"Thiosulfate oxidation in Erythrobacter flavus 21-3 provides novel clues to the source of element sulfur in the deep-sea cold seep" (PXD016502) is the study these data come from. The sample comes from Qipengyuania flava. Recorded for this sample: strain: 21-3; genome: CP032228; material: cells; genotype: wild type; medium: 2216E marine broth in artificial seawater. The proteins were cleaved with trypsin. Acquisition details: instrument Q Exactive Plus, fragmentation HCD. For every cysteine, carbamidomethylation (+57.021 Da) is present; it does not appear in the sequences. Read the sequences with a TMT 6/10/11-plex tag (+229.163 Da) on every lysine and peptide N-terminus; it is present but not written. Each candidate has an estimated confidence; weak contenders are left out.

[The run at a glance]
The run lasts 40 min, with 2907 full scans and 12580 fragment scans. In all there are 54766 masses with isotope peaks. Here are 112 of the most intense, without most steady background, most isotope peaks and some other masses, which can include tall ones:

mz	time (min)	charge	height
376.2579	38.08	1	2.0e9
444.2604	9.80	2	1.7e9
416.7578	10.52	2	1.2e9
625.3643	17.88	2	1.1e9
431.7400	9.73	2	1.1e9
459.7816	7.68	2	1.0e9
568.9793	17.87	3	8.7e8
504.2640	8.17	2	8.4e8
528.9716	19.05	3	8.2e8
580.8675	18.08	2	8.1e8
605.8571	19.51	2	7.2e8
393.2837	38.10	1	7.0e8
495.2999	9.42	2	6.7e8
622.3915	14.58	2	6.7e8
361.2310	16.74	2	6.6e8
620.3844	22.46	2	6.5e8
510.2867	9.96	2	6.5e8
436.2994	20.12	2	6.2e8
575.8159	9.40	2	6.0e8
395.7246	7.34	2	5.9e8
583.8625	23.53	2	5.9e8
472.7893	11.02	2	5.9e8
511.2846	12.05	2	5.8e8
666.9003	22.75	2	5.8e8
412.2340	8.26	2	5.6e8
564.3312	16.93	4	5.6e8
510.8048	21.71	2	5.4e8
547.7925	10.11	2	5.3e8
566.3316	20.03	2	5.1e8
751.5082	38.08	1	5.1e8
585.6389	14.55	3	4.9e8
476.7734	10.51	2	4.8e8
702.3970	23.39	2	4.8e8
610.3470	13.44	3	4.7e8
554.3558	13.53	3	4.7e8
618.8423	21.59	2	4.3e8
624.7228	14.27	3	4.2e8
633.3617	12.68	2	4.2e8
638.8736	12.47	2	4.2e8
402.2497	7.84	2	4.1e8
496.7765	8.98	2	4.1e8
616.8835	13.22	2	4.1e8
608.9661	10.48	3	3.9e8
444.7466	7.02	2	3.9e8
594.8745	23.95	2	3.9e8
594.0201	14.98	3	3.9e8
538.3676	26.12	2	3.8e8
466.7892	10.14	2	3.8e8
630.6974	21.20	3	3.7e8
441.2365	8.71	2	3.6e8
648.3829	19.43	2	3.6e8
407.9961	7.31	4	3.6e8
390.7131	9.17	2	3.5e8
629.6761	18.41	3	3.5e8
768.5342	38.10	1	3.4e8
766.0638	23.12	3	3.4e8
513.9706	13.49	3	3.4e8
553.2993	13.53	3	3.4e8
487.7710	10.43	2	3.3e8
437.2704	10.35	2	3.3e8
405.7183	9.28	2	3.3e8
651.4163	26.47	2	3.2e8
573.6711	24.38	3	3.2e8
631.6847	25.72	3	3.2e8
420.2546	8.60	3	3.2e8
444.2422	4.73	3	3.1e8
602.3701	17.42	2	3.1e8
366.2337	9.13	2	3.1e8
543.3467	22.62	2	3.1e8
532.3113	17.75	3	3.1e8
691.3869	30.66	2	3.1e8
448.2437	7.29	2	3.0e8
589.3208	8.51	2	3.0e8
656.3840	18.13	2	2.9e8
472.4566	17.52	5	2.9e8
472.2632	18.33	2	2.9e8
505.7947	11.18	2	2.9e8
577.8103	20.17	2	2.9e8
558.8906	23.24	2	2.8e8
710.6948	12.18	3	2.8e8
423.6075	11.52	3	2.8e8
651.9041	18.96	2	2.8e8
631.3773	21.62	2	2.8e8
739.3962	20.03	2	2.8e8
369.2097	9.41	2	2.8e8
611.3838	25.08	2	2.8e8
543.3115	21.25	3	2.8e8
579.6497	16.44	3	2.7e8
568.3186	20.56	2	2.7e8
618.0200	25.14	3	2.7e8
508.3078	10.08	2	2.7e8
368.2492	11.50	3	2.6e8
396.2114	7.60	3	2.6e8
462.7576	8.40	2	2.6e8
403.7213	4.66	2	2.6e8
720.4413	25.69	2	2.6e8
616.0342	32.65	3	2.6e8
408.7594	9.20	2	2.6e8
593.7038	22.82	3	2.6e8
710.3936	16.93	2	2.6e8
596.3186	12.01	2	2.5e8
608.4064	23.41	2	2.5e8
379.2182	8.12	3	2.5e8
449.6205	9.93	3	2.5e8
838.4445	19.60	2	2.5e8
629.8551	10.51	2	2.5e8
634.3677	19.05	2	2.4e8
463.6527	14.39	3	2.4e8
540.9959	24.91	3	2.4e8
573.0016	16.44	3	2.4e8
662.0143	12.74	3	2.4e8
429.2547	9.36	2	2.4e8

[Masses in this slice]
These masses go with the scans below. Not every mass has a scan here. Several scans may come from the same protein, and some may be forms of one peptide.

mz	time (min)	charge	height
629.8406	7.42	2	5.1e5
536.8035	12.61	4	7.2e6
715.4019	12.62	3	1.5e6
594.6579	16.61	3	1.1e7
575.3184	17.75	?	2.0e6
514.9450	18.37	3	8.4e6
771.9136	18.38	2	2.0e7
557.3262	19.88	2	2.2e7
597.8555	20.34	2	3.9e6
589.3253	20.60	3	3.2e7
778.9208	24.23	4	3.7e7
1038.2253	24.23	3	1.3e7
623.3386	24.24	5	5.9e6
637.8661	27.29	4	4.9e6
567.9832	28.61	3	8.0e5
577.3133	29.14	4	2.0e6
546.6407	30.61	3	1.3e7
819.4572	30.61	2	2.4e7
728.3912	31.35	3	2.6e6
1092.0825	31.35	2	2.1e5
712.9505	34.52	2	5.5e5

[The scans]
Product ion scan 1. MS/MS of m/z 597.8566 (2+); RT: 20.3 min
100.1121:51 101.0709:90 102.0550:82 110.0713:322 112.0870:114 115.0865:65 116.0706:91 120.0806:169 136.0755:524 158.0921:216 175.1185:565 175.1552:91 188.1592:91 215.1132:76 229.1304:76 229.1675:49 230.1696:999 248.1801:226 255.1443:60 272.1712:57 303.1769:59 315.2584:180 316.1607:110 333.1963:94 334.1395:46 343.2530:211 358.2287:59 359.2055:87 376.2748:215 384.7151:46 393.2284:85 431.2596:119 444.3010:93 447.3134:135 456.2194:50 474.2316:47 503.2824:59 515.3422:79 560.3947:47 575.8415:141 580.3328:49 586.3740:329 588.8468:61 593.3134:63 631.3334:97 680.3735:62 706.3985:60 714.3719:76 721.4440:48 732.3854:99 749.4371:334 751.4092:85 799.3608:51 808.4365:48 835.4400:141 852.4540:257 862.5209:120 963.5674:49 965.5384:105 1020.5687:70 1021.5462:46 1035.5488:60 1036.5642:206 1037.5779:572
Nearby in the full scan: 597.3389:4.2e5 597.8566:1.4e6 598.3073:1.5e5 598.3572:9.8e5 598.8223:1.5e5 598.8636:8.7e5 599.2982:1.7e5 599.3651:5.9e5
Fragment ions: 175.1185 = y1 +R, 680.3735 = y6, 751.4092 = y7 +A, 852.4540 = y8 +T, 343.2530 = b1 +L, 444.3010 = b2 +T, 515.3422 = b3 +A, 586.3740 = b4 +A, 749.4371 = b5 +Y, 862.5209 = b6 +L, 963.5674 = b7 +T, 158.0921 = y1-NH3, 215.1132 = y2-NH3, 316.1607 = y3-NH3, 315.2584 = a1, 721.4440 = a5, 588.8468 = prec-H2O^2+, 112.0870 = immonium R-NH3, 136.0755 = immonium Y, 230.1696 = intact tag
Leading candidate: LTAAYLTGR - confident, 99%

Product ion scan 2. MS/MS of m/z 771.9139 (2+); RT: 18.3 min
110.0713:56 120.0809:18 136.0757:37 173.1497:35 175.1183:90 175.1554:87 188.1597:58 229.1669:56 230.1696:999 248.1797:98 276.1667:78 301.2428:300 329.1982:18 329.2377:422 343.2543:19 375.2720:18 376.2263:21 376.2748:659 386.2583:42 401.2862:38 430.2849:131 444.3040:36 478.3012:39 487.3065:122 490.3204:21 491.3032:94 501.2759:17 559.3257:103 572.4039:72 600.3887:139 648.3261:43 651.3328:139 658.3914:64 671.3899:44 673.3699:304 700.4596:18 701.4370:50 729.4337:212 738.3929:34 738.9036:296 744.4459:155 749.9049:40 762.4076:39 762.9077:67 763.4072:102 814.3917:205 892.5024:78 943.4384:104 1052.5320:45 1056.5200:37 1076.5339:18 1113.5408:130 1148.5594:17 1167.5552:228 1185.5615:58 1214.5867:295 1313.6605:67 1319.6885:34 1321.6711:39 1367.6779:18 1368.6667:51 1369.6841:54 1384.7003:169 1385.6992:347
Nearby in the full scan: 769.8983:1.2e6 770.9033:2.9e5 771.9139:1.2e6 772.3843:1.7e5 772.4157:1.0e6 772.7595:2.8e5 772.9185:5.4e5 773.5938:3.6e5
Fragment ions: 376.2748 = y1 +K, 491.3032 = y2 +D, 651.3328 = y3 +C, 814.3917 = y4 +Y, 943.4384 = y5 +E, 1056.5200 = y6 +L, 1113.5408 = y7 +G, 1214.5867 = y8 +T, 329.2377 = b1 +V, 430.2849 = b2 +T, 487.3065 = b3 +G, 600.3887 = b4 +L, 729.4337 = b5 +E, 892.5024 = b6 +Y, 1052.5320 = b7 +C, 1167.5552 = b8 +D, 301.2428 = a1, 701.4370 = a5, 762.9077 = prec-H2O^2+, 763.4072 = prec-NH3^2+, 136.0757 = immonium Y, 230.1696 = intact tag
Leading candidate: VTGLEYCDK - confident, 99%

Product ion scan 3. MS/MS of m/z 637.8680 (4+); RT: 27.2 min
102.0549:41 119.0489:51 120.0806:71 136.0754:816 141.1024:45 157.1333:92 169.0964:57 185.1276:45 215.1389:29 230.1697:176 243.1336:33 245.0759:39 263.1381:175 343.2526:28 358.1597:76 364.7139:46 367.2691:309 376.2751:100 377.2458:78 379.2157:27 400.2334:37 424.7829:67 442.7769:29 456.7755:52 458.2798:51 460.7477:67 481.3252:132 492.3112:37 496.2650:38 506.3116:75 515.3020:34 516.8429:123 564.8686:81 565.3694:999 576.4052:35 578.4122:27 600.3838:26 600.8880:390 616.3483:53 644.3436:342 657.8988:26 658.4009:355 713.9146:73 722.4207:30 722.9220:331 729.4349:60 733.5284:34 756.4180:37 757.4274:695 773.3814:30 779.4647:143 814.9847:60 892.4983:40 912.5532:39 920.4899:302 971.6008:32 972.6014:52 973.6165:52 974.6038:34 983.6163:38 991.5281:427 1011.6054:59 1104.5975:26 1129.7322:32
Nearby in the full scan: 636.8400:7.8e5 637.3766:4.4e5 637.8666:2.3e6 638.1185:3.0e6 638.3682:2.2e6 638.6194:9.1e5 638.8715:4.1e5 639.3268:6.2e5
Fragment ions: 376.2751 = y1 +K, 733.5284 = y2 +K, 367.2691 = y2^2+, 424.7829 = y3^2+ +D, 481.3252 = y4^2+ +L, 516.8429 = y5^2+ +A, 1129.7322 = y6 +P, 565.3694 = y6^2+, 377.2458 = y6^3+, 600.8880 = y7^2+ +A, 658.4009 = y8^2+ +D, 722.9220 = y9^2+ +E, 779.4647 = y10^2+ +I, 814.9847 = y11^2+ +A, 343.2526 = b1 +I, 458.2798 = b2 +D, 515.3020 = b3 +G, 644.3436 = b4 +E, 757.4274 = b5 +L, 920.4899 = b6 +Y, 991.5281 = b7 +A, 713.9146 = y9-H2O^2+, 616.3483 = a4, 729.4349 = a5, 892.4983 = a6, 141.1024 = int AP-CO, 157.1333 = int AI-CO, 169.0964 = int AP, 185.1276 = int AI, 215.1389 = int EL-CO, 243.1336 = int EL, 245.0759 = int ED, 358.1597 = int IED, 102.0549 = immonium E, 136.0754 = immonium Y, 230.1697 = intact tag
Leading candidate: IDGELYAIEDAPALDKK - confident, 99%

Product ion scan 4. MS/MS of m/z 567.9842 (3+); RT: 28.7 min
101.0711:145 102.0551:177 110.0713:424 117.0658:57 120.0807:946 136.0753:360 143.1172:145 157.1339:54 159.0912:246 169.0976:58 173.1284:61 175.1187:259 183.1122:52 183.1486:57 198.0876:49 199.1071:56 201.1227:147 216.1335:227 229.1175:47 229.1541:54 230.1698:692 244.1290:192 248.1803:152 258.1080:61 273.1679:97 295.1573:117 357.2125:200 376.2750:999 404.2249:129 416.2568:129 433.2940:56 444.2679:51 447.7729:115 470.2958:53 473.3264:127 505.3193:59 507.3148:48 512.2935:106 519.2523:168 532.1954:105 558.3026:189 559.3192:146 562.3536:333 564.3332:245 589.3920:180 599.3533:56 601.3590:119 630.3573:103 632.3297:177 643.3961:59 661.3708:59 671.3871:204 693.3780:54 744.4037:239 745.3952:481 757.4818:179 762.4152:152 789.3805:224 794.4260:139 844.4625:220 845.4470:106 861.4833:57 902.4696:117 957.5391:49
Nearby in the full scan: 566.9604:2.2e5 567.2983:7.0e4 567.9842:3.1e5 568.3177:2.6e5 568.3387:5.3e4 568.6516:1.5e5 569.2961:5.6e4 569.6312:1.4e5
Fragment ions: nothing assigned
Leading candidate: unidentified

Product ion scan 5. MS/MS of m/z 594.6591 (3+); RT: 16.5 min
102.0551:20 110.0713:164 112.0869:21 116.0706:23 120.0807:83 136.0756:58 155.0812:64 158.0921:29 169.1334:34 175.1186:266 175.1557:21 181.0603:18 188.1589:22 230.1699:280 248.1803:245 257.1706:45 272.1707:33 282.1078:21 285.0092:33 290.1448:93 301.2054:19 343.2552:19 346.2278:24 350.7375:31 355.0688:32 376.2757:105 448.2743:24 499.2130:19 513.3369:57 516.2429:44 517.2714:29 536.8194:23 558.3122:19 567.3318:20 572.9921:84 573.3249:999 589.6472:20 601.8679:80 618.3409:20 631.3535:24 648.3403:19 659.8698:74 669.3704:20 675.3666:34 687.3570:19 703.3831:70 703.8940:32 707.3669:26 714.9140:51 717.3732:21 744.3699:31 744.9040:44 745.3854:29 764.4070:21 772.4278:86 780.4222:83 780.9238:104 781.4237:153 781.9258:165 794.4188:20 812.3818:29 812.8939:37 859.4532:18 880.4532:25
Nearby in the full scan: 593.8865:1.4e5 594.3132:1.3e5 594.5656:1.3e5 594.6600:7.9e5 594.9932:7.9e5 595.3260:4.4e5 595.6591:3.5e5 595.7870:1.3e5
Fragment ions: 175.1186 = y1 +R, 290.1448 = y2 +D, 516.2429 = y4 +PE, 659.8698 = y10^2+, 703.3831 = y11^2+ +S, 158.0921 = y1-NH3, 499.2130 = y4-NH3, 618.3409 = b4-CH4SO, 675.3666 = b5-CH4SO, 573.3249 = prec-CH4SO^3+, 102.0551 = immonium E, 112.0869 = immonium R-NH3, 120.0807 = immonium F, 230.1699 = intact tag
Leading candidate: M(+15.99)SFAGLGKPEDR - fairly confident, 90%

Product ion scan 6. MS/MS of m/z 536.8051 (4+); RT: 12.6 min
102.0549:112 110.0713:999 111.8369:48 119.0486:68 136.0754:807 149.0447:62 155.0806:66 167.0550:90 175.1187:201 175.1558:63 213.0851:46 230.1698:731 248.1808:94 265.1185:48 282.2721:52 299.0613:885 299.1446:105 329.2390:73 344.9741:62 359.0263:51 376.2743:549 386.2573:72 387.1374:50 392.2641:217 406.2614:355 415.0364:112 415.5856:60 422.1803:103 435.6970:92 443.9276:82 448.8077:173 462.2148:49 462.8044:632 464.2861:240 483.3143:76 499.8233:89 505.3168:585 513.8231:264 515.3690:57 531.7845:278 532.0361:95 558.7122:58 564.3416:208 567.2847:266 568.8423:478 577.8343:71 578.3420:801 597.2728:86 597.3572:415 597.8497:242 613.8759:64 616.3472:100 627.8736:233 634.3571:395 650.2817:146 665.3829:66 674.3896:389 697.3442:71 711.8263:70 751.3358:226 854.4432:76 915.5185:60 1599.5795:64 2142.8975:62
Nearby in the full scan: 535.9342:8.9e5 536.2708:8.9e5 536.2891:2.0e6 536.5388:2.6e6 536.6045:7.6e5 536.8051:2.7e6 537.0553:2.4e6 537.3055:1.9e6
Fragment ions: 376.2743 = y1 +K, 505.3168 = y2 +E, 634.3571 = y3 +E, 854.4432 = y5 +GY, 406.2614 = b3^2+ +KSH, 462.8044 = b4^2+ +I, 568.8423 = b6^2+ +PD, 597.3572 = b7^2+ +G, 674.3896 = b9^2+ +PG, 616.3472 = y3-H2O, 665.3829 = b9-H2O^2+, 155.0806 = int GP, 213.0851 = int PD, 102.0549 = immonium E, 110.0713 = immonium H, 136.0754 = immonium Y, 230.1698 = intact tag
Leading candidate: KSHIPDGPGYEEK - confident, 99%

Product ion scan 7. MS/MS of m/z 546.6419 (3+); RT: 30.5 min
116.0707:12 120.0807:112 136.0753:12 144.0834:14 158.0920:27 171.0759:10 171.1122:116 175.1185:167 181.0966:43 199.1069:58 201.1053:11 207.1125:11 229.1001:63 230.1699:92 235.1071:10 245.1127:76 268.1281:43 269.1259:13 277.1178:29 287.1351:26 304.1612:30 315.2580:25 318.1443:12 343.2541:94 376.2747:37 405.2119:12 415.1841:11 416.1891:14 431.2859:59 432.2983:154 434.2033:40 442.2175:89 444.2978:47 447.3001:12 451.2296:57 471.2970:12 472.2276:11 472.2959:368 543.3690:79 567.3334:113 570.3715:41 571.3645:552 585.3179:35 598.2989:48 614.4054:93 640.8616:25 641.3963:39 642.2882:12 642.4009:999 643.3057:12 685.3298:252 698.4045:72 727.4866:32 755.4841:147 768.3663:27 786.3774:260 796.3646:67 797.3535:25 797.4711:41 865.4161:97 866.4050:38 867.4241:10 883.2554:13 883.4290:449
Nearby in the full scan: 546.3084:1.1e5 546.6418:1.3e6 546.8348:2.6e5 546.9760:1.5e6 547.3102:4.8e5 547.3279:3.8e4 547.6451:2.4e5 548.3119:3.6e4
Fragment ions: 175.1185 = y1 +R, 304.1612 = y2 +E, 451.2296 = y3 +F, 598.2989 = y4 +F, 685.3298 = y5 +S, 786.3774 = y6 +T, 883.4290 = y7 +P, 442.2175 = y7^2+, 343.2541 = b1 +L, 472.2959 = b2 +E, 571.3645 = b3 +V, 642.4009 = b4 +A, 755.4841 = b5 +I, 158.0920 = y1-NH3, 287.1351 = y2-NH3, 434.2033 = y3-NH3, 768.3663 = y6-H2O, 865.4161 = y7-H2O, 866.4050 = y7-NH3, 315.2580 = a1, 444.2978 = a2, 543.3690 = a3, 614.4054 = a4, 727.4866 = a5, 171.1122 = int VA, 181.0966 = int PT-H2O, 199.1069 = int PT, 207.1125 = int SF-CO, 235.1071 = int SF, 277.1178 = int FE, 120.0807 = immonium F, 230.1699 = intact tag
Leading candidate: LEVAIPTSFFER - confident, 99%

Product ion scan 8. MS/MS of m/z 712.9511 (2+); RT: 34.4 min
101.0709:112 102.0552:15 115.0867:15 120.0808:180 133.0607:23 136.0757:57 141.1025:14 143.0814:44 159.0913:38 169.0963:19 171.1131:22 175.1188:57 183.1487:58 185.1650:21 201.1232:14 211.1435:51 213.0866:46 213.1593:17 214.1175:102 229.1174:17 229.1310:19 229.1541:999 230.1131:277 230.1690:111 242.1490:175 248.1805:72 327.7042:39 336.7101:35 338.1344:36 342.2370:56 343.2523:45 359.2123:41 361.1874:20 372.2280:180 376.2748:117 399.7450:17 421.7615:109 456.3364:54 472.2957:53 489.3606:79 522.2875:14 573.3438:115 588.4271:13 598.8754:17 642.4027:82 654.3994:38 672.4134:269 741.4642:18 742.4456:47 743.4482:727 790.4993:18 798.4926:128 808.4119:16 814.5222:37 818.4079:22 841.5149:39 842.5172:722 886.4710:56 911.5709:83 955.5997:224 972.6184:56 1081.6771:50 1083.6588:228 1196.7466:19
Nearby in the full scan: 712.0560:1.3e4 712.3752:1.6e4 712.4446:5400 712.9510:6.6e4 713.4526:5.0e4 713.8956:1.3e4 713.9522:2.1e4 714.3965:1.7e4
Fragment ions: 229.1541 = y2 +PL, 342.2370 = y3 +L, 359.2123 = b1 +E, 472.2957 = b2 +L, 573.3438 = b3 +T, 672.4134 = b4 +V, 743.4482 = b5 +A, 842.5172 = b6 +V, 955.5997 = b7 +L, 1083.6588 = b8 +Q, 1196.7466 = b9 +L, 211.1435 = y2-H2O, 654.3994 = b4-H2O, 814.5222 = a6, 171.1131 = int VA, 185.1650 = int VL-CO, 201.1232 = int TV, 213.1593 = int VL, 242.1490 = int LQ, 101.0709 = immonium Q, 102.0552 = immonium E, 230.1690 = intact tag
Leading candidate: ELTVAVLQLPL - confident, 99%

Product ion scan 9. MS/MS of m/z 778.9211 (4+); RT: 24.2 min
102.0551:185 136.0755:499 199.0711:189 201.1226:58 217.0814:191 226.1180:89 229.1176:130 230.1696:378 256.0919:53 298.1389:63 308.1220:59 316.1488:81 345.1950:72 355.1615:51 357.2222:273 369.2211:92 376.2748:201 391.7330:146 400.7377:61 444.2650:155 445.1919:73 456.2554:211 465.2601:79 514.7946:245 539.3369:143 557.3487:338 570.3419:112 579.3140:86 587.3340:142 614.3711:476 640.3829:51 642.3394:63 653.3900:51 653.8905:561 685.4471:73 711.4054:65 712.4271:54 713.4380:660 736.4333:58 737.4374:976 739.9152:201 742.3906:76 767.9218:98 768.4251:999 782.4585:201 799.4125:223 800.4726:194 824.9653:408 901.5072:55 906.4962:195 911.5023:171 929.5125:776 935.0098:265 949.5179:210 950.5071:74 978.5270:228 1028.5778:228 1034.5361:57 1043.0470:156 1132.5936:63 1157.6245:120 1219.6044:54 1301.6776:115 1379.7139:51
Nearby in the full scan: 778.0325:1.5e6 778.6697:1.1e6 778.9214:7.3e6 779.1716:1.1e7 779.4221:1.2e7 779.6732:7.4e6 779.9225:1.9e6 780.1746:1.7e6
Fragment ions: 376.2748 = y1 +K, 539.3369 = y2 +Y, 640.3829 = y3 +T, 737.4374 = y4 +P, 369.2211 = y4^2+, 949.5179 = y6 +PD, 653.8905 = y7^2+ +K, 711.4054 = y8^2+ +D, 739.9152 = y9^2+ +G, 768.4251 = y10^2+ +G, 824.9653 = y11^2+ +I, 906.4962 = y12^2+ +Y, 935.0098 = y13^2+ +G, 978.5270 = y14^2+ +S, 1043.0470 = y15^2+ +E, 345.1950 = b1 +D, 444.2650 = b2 +V, 557.3487 = b3 +I, 614.3711 = b4 +G, 713.4380 = b5 +V, 800.4726 = b6 +S, 929.5125 = b7 +E, 1028.5778 = b8 +V, 1157.6245 = b9 +E, 1301.6776 = b11 +SG, 1034.5361 = y15-NH3^2+, 782.4585 = b6-H2O, 911.5023 = b7-H2O, 685.4471 = a5, 199.0711 = int SE-H2O, 201.1226 = int EV-CO, 217.0814 = int SE, 229.1176 = int EV, 298.1389 = int VSE-H2O, 308.1220 = int SGY, 316.1488 = int VSE, 445.1919 = int SEVE, 570.3419 = int DKP, 587.3340 = int GGDK, 102.0551 = immonium E, 136.0755 = immonium Y, 230.1696 = intact tag
Leading candidate: DVIGVSEVESGYIGGDKPDPTYK - confident, 99%

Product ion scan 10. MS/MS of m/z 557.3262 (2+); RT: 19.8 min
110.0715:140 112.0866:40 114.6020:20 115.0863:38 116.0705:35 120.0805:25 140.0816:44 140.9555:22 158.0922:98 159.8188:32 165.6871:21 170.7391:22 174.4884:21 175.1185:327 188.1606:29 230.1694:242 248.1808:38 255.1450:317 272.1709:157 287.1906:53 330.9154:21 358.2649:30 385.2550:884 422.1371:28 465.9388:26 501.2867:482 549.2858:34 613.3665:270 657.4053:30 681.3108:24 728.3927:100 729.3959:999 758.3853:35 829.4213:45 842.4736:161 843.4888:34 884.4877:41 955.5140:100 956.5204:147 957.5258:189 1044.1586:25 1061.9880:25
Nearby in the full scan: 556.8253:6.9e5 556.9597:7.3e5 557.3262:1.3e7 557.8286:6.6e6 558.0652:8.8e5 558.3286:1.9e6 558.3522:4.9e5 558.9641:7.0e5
Fragment ions: 175.1185 = y1 +R, 272.1709 = y2 +P, 385.2550 = y3 +L, 613.3665 = y5 +ID, 728.3927 = y6 +D, 287.1906 = b1 +G, 501.2867 = b3 +VD, 729.3959 = b5 +ID, 842.4736 = b6 +L, 158.0922 = y1-NH3, 255.1450 = y2-NH3, 358.2649 = a2, 112.0866 = immonium R-NH3, 230.1694 = intact tag
Leading candidate: GVDIDLPR - confident, 99%

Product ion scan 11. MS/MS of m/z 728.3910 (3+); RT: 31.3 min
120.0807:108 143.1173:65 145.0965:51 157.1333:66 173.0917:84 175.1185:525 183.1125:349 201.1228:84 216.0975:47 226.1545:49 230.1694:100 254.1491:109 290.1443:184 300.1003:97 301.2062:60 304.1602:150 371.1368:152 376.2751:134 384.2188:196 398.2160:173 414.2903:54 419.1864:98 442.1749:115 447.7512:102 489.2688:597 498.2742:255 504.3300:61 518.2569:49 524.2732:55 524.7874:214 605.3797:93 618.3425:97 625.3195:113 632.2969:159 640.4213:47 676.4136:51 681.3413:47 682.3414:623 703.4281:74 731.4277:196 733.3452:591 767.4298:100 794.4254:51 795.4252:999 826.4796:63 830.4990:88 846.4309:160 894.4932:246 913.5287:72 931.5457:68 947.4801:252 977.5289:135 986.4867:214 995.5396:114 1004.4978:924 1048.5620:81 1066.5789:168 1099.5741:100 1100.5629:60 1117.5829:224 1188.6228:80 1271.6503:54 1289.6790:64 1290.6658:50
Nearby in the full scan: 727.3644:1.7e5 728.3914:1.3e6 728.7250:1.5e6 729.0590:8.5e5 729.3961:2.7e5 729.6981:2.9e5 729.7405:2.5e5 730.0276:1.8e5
Fragment ions: 175.1185 = y1 +R, 290.1443 = y2 +D, 419.1864 = y3 +E, 518.2569 = y4 +V, 632.2969 = y5 +N, 733.3452 = y6 +T, 846.4309 = y7 +I, 947.4801 = y8 +T, 1004.4978 = y9 +G, 1117.5829 = y10 +I, 1188.6228 = y11 +A, 524.2732 = b2 +M(+15.99)F, 625.3195 = b3 +T, 682.3414 = b4 +G, 795.4252 = b5 +I, 894.4932 = b6 +V, 995.5396 = b7 +T, 1066.5789 = b8 +A, 986.4867 = y9-H2O, 1099.5741 = y10-H2O, 1100.5629 = y10-NH3, 1271.6503 = y12-H2O, 618.3425 = b4-CH4SO, 731.4277 = b5-CH4SO, 830.4990 = b6-CH4SO, 931.5457 = b7-CH4SO, 977.5289 = b7-H2O, 1048.5620 = b8-H2O, 767.4298 = a5, 145.0965 = int TA-CO, 173.0917 = int TA, 183.1125 = int VT-H2O, 201.1228 = int VT, 216.0975 = int TN, 120.0807 = immonium F, 230.1694 = intact tag
Leading candidate: M(+15.99)FTGIVTAIGTITNVEDR - confident, 99%

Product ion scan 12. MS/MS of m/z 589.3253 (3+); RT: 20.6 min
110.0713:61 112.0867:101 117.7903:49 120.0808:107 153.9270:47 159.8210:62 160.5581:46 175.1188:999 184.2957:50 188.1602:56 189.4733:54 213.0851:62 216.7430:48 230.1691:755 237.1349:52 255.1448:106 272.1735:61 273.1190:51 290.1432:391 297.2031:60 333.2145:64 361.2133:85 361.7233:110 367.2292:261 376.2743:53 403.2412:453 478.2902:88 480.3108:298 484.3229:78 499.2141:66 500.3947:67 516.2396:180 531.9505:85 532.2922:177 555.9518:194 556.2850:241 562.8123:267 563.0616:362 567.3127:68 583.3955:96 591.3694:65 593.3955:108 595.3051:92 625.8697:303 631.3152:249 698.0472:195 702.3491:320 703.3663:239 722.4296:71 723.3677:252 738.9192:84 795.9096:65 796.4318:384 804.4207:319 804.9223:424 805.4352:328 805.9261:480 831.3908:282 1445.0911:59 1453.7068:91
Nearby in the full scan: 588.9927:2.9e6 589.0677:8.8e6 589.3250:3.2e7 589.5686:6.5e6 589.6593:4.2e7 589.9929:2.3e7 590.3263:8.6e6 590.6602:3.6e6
Against scan 5, this peptide measures about 16.00 Da lighter. Shared peaks include that scan's y1, y2 and y4.
Fragment ions: 175.1188 = y1 +R, 290.1432 = y2 +D, 516.2396 = y4 +PE, 361.2133 = b1 +M, 595.3051 = b3 +SF, 723.3677 = b5 +AG, 625.8697 = b8^2+ +LGK, 738.9192 = b10^2+ +PE, 796.4318 = b11^2+ +D, 273.1190 = y2-NH3, 499.2141 = y4-NH3, 333.2145 = a1, 567.3127 = a3, 112.0867 = immonium R-NH3, 120.0808 = immonium F, 230.1691 = intact tag
Leading candidate: MSFAGLGKPEDR - fairly confident, 95%

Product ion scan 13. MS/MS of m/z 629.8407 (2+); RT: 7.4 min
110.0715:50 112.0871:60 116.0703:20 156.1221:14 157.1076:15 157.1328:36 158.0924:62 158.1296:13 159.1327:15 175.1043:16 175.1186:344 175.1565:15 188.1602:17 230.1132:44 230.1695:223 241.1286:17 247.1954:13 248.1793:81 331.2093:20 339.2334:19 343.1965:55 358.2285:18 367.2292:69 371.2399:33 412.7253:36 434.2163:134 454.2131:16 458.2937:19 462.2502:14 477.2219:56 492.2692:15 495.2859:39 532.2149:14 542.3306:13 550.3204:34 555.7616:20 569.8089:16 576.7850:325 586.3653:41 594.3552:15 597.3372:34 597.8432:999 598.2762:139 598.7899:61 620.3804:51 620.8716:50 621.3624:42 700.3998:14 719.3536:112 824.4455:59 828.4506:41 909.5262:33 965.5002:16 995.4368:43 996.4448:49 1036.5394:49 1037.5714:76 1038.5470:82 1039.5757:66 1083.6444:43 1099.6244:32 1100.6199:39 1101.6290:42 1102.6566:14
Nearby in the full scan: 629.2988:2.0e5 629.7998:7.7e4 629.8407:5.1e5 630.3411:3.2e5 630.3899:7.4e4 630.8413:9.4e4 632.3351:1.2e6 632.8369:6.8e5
Fragment ions: 175.1186 = y1 +R, 367.2292 = b1 +H, 495.2859 = b2 +Q, 594.3552 = b3 +V, 824.4455 = b5 +TE, 412.7253 = b5^2+, 157.1076 = y1-H2O, 158.0924 = y1-NH3, 371.2399 = y3-CH4SO, 700.3998 = y6-CH4SO, 828.4506 = y7-CH4SO, 339.2334 = a1, 597.8432 = prec-CH4SO^2+, 110.0715 = immonium H, 112.0871 = immonium R-NH3, 230.1695 = intact tag
Leading candidate: HQVTEIM(+15.99)R - leaning, 65%

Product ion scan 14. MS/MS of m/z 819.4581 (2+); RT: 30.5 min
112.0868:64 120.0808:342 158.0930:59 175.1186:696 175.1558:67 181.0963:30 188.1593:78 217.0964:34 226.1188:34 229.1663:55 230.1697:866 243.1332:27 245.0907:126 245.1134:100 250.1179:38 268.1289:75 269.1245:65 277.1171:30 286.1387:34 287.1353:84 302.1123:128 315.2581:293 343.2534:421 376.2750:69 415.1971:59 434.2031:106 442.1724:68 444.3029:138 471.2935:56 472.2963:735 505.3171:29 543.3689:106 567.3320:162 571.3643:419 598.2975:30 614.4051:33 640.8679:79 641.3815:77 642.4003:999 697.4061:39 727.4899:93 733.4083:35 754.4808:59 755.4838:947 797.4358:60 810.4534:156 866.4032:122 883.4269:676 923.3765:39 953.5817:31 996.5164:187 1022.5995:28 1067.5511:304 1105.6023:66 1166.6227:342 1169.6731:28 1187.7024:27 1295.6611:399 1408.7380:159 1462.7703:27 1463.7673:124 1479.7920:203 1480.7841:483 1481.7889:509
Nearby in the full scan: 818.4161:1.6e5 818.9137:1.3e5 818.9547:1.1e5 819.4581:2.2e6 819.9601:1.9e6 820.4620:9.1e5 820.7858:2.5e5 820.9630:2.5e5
The same neutral mass as scan 7, in a different charge state and at about the same time. Shared peaks include scan 7's b1, b2, b3, b4, b5, y1, y4 and y7.
Fragment ions: 175.1186 = y1 +R, 598.2975 = y4 +FFE, 883.4269 = y7 +PTS, 996.5164 = y8 +I, 1067.5511 = y9 +A, 1166.6227 = y10 +V, 1295.6611 = y11 +E, 343.2534 = b1 +L, 472.2963 = b2 +E, 571.3643 = b3 +V, 642.4003 = b4 +A, 755.4838 = b5 +I, 953.5817 = b7 +PT, 158.0930 = y1-NH3, 287.1353 = y2-NH3, 434.2031 = y3-NH3, 866.4032 = y7-NH3, 1022.5995 = b8-H2O, 1169.6731 = b9-H2O, 315.2581 = a1, 444.3029 = a2, 543.3689 = a3, 614.4051 = a4, 727.4899 = a5, 810.4534 = prec-H2O^2+, 268.1289 = int PTS-H2O, 277.1171 = int FE, 286.1387 = int PTS, 112.0868 = immonium R-NH3, 120.0808 = immonium F, 230.1697 = intact tag
Leading candidate: LEVAIPTSFFER - confident, 99%

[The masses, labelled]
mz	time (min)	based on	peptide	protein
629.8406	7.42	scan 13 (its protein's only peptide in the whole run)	HQVTEIM(+15.99)R (uncertain)	Uncharacterized protein (A0A5P6NCU3), if the peptide is right (rests on one peptide)
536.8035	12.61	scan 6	KSHIPDGPGYEEK	aguB
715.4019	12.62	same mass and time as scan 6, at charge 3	KSHIPDGPGYEEK	aguB
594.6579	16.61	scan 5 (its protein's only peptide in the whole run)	M(+15.99)SFAGLGKPEDR	Cytochrome c domain-containing protein (A0A3T1CFU8) (rests on one peptide)
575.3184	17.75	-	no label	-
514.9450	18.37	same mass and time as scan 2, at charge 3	VTGLEYCDK	uvrA
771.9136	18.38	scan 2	VTGLEYCDK	uvrA
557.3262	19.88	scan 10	GVDIDLPR	uvrA
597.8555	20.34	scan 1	LTAAYLTGR	uvrA
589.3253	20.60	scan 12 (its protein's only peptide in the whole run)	MSFAGLGKPEDR	Cytochrome c domain-containing protein (A0A3T1CFU8) (rests on one peptide)
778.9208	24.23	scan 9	DVIGVSEVESGYIGGDKPDPTYK	Peptide methionine sulfoxide reductase MsrA (A0A222ES59)
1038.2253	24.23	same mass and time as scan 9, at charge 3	DVIGVSEVESGYIGGDKPDPTYK	Peptide methionine sulfoxide reductase MsrA (A0A222ES59)
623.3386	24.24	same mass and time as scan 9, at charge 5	DVIGVSEVESGYIGGDKPDPTYK	Peptide methionine sulfoxide reductase MsrA (A0A222ES59)
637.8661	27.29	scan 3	IDGELYAIEDAPALDKK	uvrA
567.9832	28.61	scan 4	no label	-
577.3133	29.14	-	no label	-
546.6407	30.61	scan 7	LEVAIPTSFFER	aguB
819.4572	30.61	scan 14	LEVAIPTSFFER	aguB
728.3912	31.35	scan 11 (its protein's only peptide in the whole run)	M(+15.99)FTGIVTAIGTITNVEDR	Riboflavin synthase (A0A3T1CL34) (rests on one peptide)
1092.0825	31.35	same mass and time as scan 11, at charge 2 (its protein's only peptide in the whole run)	M(+15.99)FTGIVTAIGTITNVEDR	Riboflavin synthase (A0A3T1CL34) (rests on one peptide)
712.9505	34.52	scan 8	ELTVAVLQLPL	aguB

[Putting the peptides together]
- Scans 1, 2, 3 and 10: 4 peptides of UvrABC system protein A (uvrA, A0A3T1CJX4, Qipengyuania flava). These scans cover residues 18-25, 181-197, 617-625 and 704-712 of its 989 residues.
- Scans 6, 7, 8 and 14: 3 peptides of N-carbamoylputrescine amidase (aguB, A0A5P6NEX8, Qipengyuania flava). These scans cover residues 3-13, 82-93 and 117-129 of its 287 residues.